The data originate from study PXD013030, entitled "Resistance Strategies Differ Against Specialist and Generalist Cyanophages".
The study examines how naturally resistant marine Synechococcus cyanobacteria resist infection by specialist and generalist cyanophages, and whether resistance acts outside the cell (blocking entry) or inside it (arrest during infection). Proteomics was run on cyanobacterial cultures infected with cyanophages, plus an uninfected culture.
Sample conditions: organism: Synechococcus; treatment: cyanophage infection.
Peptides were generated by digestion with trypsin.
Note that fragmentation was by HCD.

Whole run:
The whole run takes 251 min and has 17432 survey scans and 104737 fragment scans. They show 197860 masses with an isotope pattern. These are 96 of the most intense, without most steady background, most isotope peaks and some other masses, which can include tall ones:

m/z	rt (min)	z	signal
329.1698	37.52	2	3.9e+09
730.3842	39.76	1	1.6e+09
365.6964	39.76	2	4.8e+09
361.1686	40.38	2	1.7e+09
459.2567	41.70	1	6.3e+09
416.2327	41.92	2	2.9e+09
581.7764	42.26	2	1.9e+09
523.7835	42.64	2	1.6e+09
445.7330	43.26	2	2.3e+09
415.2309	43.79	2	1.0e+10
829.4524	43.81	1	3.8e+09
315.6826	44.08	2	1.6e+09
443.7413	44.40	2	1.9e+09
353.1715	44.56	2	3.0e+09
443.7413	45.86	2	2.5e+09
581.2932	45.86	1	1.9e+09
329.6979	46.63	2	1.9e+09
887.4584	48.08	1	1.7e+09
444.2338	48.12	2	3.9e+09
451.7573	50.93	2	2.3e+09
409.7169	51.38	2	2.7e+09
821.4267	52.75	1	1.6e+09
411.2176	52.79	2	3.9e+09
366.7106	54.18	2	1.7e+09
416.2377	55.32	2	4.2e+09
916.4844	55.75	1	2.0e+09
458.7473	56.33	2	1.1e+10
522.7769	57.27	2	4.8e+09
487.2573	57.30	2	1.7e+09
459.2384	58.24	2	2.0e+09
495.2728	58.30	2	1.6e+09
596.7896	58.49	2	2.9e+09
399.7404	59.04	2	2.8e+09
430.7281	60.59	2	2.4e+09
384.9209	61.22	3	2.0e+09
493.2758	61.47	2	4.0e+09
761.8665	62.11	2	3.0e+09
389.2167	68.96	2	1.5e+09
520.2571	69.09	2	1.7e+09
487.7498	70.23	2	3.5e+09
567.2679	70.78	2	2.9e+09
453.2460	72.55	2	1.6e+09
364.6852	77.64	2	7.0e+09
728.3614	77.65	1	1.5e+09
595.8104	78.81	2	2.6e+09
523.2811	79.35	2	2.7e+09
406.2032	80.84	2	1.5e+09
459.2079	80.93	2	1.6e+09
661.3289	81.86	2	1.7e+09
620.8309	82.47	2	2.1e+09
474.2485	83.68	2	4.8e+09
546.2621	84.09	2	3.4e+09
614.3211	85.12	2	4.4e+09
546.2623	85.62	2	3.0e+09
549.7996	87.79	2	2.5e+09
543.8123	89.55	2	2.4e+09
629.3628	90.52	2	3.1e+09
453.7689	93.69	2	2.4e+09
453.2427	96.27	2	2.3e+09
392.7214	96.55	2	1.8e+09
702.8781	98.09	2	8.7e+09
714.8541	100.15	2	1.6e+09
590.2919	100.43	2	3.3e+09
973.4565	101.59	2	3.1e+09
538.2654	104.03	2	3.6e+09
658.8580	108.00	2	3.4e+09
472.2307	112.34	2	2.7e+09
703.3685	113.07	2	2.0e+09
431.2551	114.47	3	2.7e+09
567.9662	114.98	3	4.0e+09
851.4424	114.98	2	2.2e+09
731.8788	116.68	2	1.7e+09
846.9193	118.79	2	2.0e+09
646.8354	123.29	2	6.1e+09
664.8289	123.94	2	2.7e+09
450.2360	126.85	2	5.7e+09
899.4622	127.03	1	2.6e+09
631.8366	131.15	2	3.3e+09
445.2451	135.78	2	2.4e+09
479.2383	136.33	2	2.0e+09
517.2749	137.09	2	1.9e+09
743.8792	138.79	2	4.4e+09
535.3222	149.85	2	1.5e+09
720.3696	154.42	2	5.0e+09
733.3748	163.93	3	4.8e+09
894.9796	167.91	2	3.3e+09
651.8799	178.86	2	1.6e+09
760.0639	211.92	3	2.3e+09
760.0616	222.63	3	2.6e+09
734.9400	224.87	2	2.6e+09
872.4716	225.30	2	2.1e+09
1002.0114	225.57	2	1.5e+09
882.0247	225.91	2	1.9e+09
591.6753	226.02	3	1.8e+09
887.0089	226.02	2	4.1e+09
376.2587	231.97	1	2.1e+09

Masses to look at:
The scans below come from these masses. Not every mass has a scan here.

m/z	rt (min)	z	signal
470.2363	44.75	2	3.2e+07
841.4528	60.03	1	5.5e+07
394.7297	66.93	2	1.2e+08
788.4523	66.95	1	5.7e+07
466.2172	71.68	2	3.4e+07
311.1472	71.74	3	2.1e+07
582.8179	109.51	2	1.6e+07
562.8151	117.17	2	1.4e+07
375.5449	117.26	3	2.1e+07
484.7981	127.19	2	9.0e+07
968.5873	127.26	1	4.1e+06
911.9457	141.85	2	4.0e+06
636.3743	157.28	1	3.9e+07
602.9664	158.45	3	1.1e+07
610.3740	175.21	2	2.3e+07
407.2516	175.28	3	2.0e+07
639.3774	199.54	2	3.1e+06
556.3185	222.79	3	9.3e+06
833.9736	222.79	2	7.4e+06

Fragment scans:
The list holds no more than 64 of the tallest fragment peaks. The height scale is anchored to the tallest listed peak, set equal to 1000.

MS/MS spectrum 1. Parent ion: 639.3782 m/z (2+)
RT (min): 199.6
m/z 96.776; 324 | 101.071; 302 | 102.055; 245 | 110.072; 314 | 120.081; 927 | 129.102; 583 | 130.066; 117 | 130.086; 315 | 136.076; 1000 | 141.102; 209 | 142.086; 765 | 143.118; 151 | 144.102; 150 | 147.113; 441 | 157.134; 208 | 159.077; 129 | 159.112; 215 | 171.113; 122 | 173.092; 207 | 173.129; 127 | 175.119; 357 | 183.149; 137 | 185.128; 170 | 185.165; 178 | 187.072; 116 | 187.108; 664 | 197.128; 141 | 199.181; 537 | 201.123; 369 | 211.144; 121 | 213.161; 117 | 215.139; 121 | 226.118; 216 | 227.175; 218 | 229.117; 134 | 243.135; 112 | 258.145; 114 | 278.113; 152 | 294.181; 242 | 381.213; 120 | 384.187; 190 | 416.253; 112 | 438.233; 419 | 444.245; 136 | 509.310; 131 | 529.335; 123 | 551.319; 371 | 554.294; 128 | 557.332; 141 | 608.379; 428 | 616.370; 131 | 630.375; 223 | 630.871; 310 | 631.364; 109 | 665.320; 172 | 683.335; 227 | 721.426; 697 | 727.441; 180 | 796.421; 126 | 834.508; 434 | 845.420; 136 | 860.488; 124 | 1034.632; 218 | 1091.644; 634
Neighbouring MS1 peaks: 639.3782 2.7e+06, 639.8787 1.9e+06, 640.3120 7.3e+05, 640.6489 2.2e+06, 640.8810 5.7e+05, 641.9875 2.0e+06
Peak assignments: 147.11 y_1 +K; 294.18 y_2 +F; 381.21 y_3 +S; 438.23 y_4 +G; 551.32 y_5 +I; 721.43 y_7 +GI; 834.51 y_8 +L; 1034.63 y_10 +SL; 1091.64 y_11 +G; 444.25 b_4; 557.33 b_5 +L; 727.44 b_7 +GI; 129.10 y_1-H2O; 130.09 y_1-NH3; 226.12 b_2-H2O; 159.11 a_1; 416.25 a_4; 529.34 a_5; 630.38 precursor-H2O^2; 630.87 precursor-NH3^2; 258.15 internal GSL; 120.08 immonium F; 631.36 precursor-NH3^2 isotope
Proposed peptides:
  K(+58.01)GSLLGIIGSFK	0.75
  anything else	0.25

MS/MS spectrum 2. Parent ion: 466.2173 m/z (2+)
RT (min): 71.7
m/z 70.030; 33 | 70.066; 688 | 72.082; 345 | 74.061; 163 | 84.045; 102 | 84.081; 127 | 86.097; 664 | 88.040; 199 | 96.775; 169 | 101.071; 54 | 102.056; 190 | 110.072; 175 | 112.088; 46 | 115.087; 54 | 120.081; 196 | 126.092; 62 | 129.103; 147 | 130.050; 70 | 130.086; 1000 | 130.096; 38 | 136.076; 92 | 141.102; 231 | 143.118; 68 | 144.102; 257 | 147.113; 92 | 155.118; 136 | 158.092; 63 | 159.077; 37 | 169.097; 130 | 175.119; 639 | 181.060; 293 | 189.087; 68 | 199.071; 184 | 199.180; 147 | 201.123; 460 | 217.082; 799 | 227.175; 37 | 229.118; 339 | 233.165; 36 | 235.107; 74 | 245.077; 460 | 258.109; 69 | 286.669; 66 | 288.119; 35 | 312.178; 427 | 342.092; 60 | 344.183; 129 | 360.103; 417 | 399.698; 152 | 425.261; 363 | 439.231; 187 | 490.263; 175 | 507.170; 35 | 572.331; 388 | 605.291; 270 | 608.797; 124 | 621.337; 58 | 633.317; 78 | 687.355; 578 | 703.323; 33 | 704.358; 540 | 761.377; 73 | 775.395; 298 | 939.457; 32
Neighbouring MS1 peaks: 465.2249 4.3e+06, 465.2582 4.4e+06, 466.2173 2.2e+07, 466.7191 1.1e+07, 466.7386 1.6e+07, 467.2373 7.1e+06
Peak assignments: 175.12 y_1 +R; 312.18 y_2 +H; 425.26 y_3 +I; 572.33 y_4 +F; 286.67 y_4^2; 687.36 y_5 +D; 344.18 y_5^2; 245.08 b_2 +DE; 360.10 b_3 +D; 507.17 b_4 +F; 158.09 y_1-NH3; 399.70 y_6-H2O^2; 342.09 b_3-H2O; 88.04 a_1; 217.08 a_2; 84.05 immonium E-H2O; 86.10 immonium L/I; 102.06 immonium E; 110.07 immonium H; 112.09 immonium R-NH3; 120.08 immonium F
Proposed peptides:
  DEDFIHR	0.99

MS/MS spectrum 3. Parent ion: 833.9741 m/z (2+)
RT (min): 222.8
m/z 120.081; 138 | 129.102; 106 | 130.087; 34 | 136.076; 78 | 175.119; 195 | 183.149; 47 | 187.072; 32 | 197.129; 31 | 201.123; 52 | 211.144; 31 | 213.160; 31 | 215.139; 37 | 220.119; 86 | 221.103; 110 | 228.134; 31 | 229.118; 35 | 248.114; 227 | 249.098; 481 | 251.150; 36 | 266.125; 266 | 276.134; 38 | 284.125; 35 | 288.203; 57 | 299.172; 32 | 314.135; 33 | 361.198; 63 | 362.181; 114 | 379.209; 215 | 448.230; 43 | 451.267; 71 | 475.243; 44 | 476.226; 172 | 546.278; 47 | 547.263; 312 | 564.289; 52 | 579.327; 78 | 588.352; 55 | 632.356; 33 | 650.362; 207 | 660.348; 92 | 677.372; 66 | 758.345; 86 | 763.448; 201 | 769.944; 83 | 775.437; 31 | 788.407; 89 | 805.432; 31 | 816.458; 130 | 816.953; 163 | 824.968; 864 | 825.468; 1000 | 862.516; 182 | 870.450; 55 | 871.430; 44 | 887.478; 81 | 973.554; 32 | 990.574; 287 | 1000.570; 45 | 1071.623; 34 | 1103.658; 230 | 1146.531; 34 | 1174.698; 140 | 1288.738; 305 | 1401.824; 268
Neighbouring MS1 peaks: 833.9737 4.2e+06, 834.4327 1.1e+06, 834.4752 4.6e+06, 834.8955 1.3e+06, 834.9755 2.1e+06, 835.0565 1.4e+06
Peak assignments: 175.12 y_1 +R; 288.20 y_2 +L; 451.27 y_3 +Y; 579.33 y_4 +Q; 650.36 y_5 +A; 763.45 y_6 +I; 862.52 y_7 +V; 990.57 y_8 +Q; 1103.66 y_9 +L; 1174.70 y_10 +A; 1288.74 y_11 +N; 1401.82 y_12 +L; 769.94 y_13^2 +H; 266.13 b_2 +QH; 379.21 b_3 +L; 564.29 b_5 +NA; 677.37 b_6 +L; 805.43 b_7 +Q; 973.55 y_8-NH3; 248.11 b_2-H2O; 249.10 b_2-NH3; 361.20 b_3-H2O; 362.18 b_3-NH3; 475.24 b_4-H2O; 476.23 b_4-NH3; 546.28 b_5-H2O; 547.26 b_5-NH3; 660.35 b_6-NH3; 788.41 b_7-NH3; 887.48 b_8-NH3; 824.97 precursor-H2O^2; 825.47 precursor-NH3^2; 213.16 internal VI; 228.13 internal LN; 251.15 internal HL; 299.17 internal LNA; 136.08 immonium Y
Proposed peptides:
  QHLNALQVIAQYLR	0.99

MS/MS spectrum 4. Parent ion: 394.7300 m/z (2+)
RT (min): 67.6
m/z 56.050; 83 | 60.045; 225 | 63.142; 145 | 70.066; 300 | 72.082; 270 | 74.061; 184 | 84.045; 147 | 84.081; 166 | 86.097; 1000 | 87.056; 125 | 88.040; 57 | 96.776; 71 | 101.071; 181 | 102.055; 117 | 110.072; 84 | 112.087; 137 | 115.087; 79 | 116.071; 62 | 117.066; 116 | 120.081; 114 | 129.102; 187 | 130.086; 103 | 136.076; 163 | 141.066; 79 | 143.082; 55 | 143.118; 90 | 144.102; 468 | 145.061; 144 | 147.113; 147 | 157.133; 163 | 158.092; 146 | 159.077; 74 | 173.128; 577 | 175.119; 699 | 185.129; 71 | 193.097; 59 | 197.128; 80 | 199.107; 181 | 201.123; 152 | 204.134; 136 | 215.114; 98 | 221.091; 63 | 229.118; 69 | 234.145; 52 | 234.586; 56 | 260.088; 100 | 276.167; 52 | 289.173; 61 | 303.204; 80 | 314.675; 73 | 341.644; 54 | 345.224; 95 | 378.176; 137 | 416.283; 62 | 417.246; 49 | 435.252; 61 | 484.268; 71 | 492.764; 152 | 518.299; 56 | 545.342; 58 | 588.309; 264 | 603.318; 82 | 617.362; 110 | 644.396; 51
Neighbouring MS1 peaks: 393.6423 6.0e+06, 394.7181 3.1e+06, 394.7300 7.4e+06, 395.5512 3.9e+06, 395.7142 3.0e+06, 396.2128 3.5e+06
Peak assignments: 147.11 y_1 +K; 204.13 y_2 +G; 303.20 y_3 +V; 416.28 y_4 +L; 644.40 y_6 +DI; 145.06 b_2 +SG; 260.09 b_3 +D; 129.10 y_1-H2O; 130.09 y_1-NH3; 60.05 a_1; 117.07 a_2; 72.08 immonium V; 84.08 immonium K-NH3; 86.10 immonium L/I; 88.04 immonium D
Proposed peptides:
  SGDILVGK	0.95

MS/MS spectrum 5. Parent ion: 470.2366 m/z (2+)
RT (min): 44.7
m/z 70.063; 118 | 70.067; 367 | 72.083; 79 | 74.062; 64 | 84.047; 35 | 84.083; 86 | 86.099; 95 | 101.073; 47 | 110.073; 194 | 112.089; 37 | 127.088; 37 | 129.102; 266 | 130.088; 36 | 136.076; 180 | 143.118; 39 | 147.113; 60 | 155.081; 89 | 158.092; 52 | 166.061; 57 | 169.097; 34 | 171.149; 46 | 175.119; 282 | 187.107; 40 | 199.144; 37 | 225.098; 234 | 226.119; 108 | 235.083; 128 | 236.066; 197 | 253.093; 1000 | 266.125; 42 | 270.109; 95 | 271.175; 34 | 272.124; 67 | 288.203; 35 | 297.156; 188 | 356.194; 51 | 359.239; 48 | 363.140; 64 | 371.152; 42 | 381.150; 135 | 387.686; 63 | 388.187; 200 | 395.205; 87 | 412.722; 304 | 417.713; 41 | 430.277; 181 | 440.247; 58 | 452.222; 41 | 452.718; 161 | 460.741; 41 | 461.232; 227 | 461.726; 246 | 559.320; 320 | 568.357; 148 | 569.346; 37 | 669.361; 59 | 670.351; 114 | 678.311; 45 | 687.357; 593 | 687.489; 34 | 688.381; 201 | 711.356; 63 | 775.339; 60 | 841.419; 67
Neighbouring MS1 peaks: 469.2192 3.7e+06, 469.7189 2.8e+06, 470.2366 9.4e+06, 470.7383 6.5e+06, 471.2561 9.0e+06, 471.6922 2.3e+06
Peak assignments: no assignments
Proposed peptides: unknown

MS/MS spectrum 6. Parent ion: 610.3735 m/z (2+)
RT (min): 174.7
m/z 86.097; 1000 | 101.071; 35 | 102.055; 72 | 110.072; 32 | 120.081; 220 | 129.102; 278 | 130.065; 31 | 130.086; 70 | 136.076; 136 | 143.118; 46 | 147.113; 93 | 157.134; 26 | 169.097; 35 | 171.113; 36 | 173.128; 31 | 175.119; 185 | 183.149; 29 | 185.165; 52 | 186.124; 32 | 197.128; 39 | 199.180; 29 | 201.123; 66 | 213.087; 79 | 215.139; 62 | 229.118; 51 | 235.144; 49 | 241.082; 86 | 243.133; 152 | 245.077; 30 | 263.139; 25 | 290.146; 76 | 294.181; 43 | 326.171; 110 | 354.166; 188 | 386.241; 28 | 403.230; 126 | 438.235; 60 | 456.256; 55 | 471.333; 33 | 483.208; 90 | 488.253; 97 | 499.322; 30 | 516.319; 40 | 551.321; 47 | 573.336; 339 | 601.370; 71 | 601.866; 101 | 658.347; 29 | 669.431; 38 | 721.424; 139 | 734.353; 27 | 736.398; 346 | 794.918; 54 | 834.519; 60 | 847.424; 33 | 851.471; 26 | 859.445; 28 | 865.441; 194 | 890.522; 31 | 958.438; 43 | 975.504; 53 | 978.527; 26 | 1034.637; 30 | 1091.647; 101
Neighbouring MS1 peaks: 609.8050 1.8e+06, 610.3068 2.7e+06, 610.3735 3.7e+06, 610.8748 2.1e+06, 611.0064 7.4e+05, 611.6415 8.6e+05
Peak assignments: 147.11 y_1 +K; 294.18 y_2 +F; 438.24 y_4 +GS; 551.32 y_5 +I; 721.42 y_7 +GI; 834.52 y_8 +L; 1034.64 y_10 +SL; 1091.65 y_11 +G; 186.12 b_2 +KG; 386.24 b_4 +SL; 499.32 b_5 +L; 669.43 b_7 +GI; 129.10 y_1-H2O; 130.09 y_1-NH3; 169.10 b_2-NH3; 471.33 a_5; 601.37 precursor-H2O^2; 601.87 precursor-NH3^2; 86.10 immonium L/I; 120.08 immonium F
Proposed peptides:
  KGSLLGIIGSFK	0.99

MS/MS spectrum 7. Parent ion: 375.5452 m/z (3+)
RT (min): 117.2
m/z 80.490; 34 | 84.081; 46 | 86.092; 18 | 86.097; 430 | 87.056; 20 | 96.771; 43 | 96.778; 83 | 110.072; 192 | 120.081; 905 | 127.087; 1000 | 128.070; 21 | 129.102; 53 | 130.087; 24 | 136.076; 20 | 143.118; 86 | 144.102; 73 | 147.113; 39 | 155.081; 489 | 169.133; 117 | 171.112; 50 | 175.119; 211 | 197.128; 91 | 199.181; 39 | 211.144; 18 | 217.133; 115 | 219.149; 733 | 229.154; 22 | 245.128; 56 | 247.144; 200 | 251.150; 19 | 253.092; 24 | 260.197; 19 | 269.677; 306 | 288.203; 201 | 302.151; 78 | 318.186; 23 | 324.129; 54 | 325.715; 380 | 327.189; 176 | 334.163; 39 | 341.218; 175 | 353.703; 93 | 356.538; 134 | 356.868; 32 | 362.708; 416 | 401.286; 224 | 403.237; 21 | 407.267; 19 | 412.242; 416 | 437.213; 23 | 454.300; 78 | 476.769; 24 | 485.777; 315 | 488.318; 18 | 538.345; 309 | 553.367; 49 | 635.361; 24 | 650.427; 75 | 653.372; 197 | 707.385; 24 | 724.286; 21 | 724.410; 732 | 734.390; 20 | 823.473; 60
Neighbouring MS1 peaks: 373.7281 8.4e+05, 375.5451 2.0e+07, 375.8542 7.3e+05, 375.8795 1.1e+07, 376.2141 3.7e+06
Peak assignments: 175.12 y_1 +R; 288.20 y_2 +L; 401.29 y_3 +L; 538.35 y_4 +H; 269.68 y_4^2; 653.37 y_5 +D; 327.19 y_5^2; 724.41 y_6 +A; 362.71 y_6^2; 823.47 y_7 +V; 412.24 y_7^2; 485.78 y_8^2 +F; 356.54 y_9^3 +P; 155.08 b_2 +GP; 302.15 b_3 +F; 635.36 y_5-H2O; 318.19 y_5-H2O^2; 707.39 y_6-NH3; 353.70 y_6-H2O^2; 403.24 y_7-H2O^2; 476.77 y_8-H2O^2; 127.09 a_2; 143.12 internal VA-CO; 171.11 internal VA; 217.13 internal PF-CO; 219.15 internal FV-CO; 245.13 internal PF; 247.14 internal FV; 251.15 internal HL; 253.09 internal DH; 324.13 internal ADH; 437.21 internal ADHL; 86.10 immonium L/I; 110.07 immonium H; 120.08 immonium F; 356.87 y_9^3 isotope
Proposed peptides:
  GPFVADHLLR	0.99

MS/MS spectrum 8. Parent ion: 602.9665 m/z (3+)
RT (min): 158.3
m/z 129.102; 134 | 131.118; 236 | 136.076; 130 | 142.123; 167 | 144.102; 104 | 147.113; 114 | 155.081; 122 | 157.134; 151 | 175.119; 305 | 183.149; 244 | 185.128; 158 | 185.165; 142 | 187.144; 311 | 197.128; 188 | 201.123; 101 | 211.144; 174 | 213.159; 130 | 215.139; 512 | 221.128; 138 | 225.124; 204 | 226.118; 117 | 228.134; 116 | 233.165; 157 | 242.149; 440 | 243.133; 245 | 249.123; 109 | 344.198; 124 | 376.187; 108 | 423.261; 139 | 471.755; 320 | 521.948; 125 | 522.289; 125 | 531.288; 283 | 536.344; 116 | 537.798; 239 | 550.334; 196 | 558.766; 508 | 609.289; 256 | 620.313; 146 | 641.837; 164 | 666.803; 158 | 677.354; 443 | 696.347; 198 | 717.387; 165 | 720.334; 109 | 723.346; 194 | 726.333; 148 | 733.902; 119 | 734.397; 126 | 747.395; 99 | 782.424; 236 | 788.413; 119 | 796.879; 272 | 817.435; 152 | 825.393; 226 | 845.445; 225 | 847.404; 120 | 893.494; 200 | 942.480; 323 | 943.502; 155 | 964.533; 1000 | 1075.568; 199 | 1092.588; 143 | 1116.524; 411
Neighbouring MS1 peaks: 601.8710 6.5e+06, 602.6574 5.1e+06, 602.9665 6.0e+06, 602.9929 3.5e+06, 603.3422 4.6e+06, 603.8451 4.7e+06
Peak assignments: 175.12 y_1 +R; 696.35 y_6; 825.39 y_7 +E; 1116.52 y_10 +PGH; 558.77 y_10^2; 609.29 y_11^2 +T; 666.80 y_12^2 +D; 723.35 y_13^2 +L; 796.88 y_14^2 +F; 847.40 y_15^2 +T; 215.14 b_2 +IT; 788.41 b_7; 845.45 b_8 +G; 197.13 b_2-H2O; 344.20 b_3-H2O; 187.14 a_2; 817.44 a_8; 376.19 internal FLD
Proposed peptides:
  ITFLDTPGHEAFTAMR	0.65
  LTFLDTPGHEAFTAMR	0.35
Leucine and isoleucine cannot be told apart here.

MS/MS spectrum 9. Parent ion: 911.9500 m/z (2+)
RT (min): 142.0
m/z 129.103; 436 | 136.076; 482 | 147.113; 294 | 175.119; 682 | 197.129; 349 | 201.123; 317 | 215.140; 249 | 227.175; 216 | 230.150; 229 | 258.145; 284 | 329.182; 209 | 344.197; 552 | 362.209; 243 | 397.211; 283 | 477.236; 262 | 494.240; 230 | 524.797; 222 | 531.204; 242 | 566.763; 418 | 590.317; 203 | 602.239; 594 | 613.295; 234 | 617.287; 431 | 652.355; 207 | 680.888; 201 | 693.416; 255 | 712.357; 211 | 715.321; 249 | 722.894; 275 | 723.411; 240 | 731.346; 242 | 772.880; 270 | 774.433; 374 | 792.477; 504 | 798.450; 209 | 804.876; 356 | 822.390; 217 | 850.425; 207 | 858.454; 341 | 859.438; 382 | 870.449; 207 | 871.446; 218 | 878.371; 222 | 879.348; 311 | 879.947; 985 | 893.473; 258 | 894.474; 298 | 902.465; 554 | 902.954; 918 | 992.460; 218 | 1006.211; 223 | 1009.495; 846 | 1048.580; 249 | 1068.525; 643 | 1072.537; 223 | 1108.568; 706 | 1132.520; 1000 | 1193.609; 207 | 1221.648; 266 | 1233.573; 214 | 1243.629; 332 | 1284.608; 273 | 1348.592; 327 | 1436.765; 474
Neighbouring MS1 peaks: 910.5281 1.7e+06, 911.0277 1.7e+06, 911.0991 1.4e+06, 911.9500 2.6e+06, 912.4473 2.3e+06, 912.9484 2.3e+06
Peak assignments: 175.12 y_1 +R; 494.24 y_4 +TAM(+15.99); 712.36 y_6 +AF; 1132.52 y_10; 566.76 y_10^2; 1233.57 y_11 +T; 617.29 y_11^2; 1348.59 y_12 +D; 731.35 y_13^2 +L; 804.88 y_14^2 +F; 215.14 b_2 +IT; 362.21 b_3 +F; 590.32 b_5 +LD; 1068.53 y_10-CH4SO; 1284.61 y_12-CH4SO; 772.88 y_14-CH4SO^2; 197.13 b_2-H2O; 344.20 b_3-H2O; 879.95 precursor-CH4SO^2; 902.95 precursor-H2O^2; 477.24 internal TFLD
Proposed peptides:
  ITFLDTPGHEAFTAM(+15.99)R	0.55
  LTFLDTPGHEAFTAM(+15.99)R	0.30
Leucine and isoleucine cannot be told apart here.

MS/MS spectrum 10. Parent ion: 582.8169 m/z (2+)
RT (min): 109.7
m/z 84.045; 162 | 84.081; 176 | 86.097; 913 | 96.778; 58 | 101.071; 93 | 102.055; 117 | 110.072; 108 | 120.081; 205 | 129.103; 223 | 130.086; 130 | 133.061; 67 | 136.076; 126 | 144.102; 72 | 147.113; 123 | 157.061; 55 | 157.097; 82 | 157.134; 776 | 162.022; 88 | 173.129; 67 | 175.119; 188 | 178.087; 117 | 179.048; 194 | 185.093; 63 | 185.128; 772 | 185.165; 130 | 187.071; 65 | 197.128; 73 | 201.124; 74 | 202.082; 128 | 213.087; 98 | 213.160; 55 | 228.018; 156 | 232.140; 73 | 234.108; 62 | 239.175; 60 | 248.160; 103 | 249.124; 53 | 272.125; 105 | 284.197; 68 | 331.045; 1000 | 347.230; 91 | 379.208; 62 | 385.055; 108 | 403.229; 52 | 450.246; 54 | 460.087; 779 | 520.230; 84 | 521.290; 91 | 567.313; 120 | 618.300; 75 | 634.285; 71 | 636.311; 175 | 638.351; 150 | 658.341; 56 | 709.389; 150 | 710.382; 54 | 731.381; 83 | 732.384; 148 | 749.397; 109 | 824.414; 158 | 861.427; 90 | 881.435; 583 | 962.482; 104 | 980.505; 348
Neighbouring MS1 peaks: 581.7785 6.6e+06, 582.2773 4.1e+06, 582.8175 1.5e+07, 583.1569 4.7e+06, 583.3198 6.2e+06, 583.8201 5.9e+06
Peak assignments: 147.11 y_1 +K; 248.16 y_2 +T; 347.23 y_3 +V; 567.31 y_5 +GY; 638.35 y_6 +A; 709.39 y_7 +A; 824.41 y_8 +D; 881.44 y_9 +G; 980.51 y_10 +V; 185.13 b_2 +AL; 284.20 b_3 +V; 129.10 y_1-H2O; 130.09 y_1-NH3; 157.13 a_2; 157.10 internal VG; 173.13 internal VT-CO; 185.17 internal LV-CO; 187.07 internal DA; 201.12 internal VT; 213.16 internal LV; 272.13 internal VGD; 84.08 immonium K-NH3; 86.10 immonium L/I; 136.08 immonium Y; 710.38 y_7 isotope
Proposed peptides:
  ALVGDAAGYVTK	0.99

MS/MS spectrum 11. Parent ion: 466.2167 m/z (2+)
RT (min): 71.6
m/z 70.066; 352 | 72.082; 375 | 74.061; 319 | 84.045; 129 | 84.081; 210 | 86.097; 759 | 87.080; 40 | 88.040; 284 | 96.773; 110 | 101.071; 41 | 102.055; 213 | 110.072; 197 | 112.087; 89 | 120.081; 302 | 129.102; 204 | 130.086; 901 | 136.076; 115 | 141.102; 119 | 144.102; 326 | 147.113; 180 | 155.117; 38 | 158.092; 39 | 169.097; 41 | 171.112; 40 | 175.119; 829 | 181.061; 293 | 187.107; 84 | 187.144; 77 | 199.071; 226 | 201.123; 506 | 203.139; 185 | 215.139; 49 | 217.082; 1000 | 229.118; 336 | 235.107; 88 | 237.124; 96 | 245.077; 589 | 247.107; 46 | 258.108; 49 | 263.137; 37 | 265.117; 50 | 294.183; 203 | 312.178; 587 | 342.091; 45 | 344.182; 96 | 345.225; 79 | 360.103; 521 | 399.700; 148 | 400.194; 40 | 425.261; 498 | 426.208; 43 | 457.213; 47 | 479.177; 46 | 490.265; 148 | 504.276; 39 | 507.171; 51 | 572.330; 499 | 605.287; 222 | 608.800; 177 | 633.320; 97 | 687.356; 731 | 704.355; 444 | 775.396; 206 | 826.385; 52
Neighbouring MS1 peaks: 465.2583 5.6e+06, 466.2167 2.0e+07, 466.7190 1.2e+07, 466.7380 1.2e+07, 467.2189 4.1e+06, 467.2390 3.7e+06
Same precursor as scan 2 and at about the same time. Shared peaks include scan 2's b_3, b_4, y_1, y_2, y_3, y_4, y_5 and y_5^2.
Peak assignments: 175.12 y_1 +R; 312.18 y_2 +H; 425.26 y_3 +I; 572.33 y_4 +F; 687.36 y_5 +D; 344.18 y_5^2; 245.08 b_2 +DE; 360.10 b_3 +D; 507.17 b_4 +F; 158.09 y_1-NH3; 399.70 y_6-H2O^2; 400.19 y_6-NH3^2; 342.09 b_3-H2O; 88.04 a_1; 217.08 a_2; 479.18 a_4; 457.21 precursor-H2O^2; 84.05 immonium E-H2O; 86.10 immonium L/I; 102.06 immonium E; 110.07 immonium H; 112.09 immonium R-NH3; 120.08 immonium F
Proposed peptides:
  DEDFIHR	0.99

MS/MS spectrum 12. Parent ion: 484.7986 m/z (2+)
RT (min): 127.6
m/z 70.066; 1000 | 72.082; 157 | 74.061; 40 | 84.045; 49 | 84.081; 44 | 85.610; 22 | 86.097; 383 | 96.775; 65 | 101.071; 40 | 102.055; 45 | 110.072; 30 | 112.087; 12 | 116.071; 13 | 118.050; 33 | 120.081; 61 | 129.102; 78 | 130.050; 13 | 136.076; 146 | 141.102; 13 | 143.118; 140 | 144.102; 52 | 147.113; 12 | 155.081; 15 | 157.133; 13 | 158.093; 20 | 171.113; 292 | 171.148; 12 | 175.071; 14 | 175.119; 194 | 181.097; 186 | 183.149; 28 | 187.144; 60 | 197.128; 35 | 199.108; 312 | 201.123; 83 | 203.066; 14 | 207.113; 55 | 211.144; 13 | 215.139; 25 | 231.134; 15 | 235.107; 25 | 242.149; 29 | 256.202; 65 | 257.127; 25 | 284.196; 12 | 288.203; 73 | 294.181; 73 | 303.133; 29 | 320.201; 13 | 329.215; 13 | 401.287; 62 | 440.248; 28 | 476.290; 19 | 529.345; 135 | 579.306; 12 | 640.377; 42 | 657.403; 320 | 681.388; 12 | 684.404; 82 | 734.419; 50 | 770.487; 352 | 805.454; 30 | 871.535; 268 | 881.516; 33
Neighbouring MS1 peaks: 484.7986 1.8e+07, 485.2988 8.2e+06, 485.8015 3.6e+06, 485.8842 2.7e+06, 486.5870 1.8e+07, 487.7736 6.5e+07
Peak assignments: 175.12 y_1 +R; 288.20 y_2 +I; 401.29 y_3 +L; 529.35 y_4 +Q; 657.40 y_5 +Q; 770.49 y_6 +I; 871.54 y_7 +T; 199.11 b_2 +PT; 440.25 b_4 +IQ; 681.39 b_6 +QL; 158.09 y_1-NH3; 640.38 y_5-NH3; 181.10 b_2-H2O; 294.18 b_3-H2O; 171.11 a_2; 284.20 a_3; 187.14 internal TI-CO; 197.13 internal TI-H2O; 215.14 internal TI; 242.15 internal IQ; 257.13 internal QQ; 70.07 immonium P; 74.06 immonium T; 84.05 immonium Q-NH3; 86.10 immonium L/I; 101.07 immonium Q; 112.09 immonium R-NH3
Proposed peptides:
  PTIQQLIR	0.99

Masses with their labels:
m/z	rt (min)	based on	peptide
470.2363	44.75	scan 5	unknown
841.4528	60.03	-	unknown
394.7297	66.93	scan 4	SGDILVGK
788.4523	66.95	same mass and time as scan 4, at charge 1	SGDILVGK
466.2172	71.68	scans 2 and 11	DEDFIHR
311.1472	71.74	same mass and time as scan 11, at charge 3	DEDFIHR
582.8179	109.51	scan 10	ALVGDAAGYVTK
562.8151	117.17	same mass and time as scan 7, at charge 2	GPFVADHLLR
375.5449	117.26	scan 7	GPFVADHLLR
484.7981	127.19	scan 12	PTIQQLIR
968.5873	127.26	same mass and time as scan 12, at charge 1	PTIQQLIR
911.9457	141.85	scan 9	ITFLDTPGHEAFTAM(+15.99)R (I or L uncertain)
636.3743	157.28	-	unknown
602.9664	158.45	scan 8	ITFLDTPGHEAFTAMR (I or L uncertain)
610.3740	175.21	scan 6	KGSLLGIIGSFK
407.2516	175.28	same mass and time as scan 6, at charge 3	KGSLLGIIGSFK
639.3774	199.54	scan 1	K(+58.01)GSLLGIIGSFK (uncertain)
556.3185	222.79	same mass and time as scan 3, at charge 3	QHLNALQVIAQYLR
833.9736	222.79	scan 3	QHLNALQVIAQYLR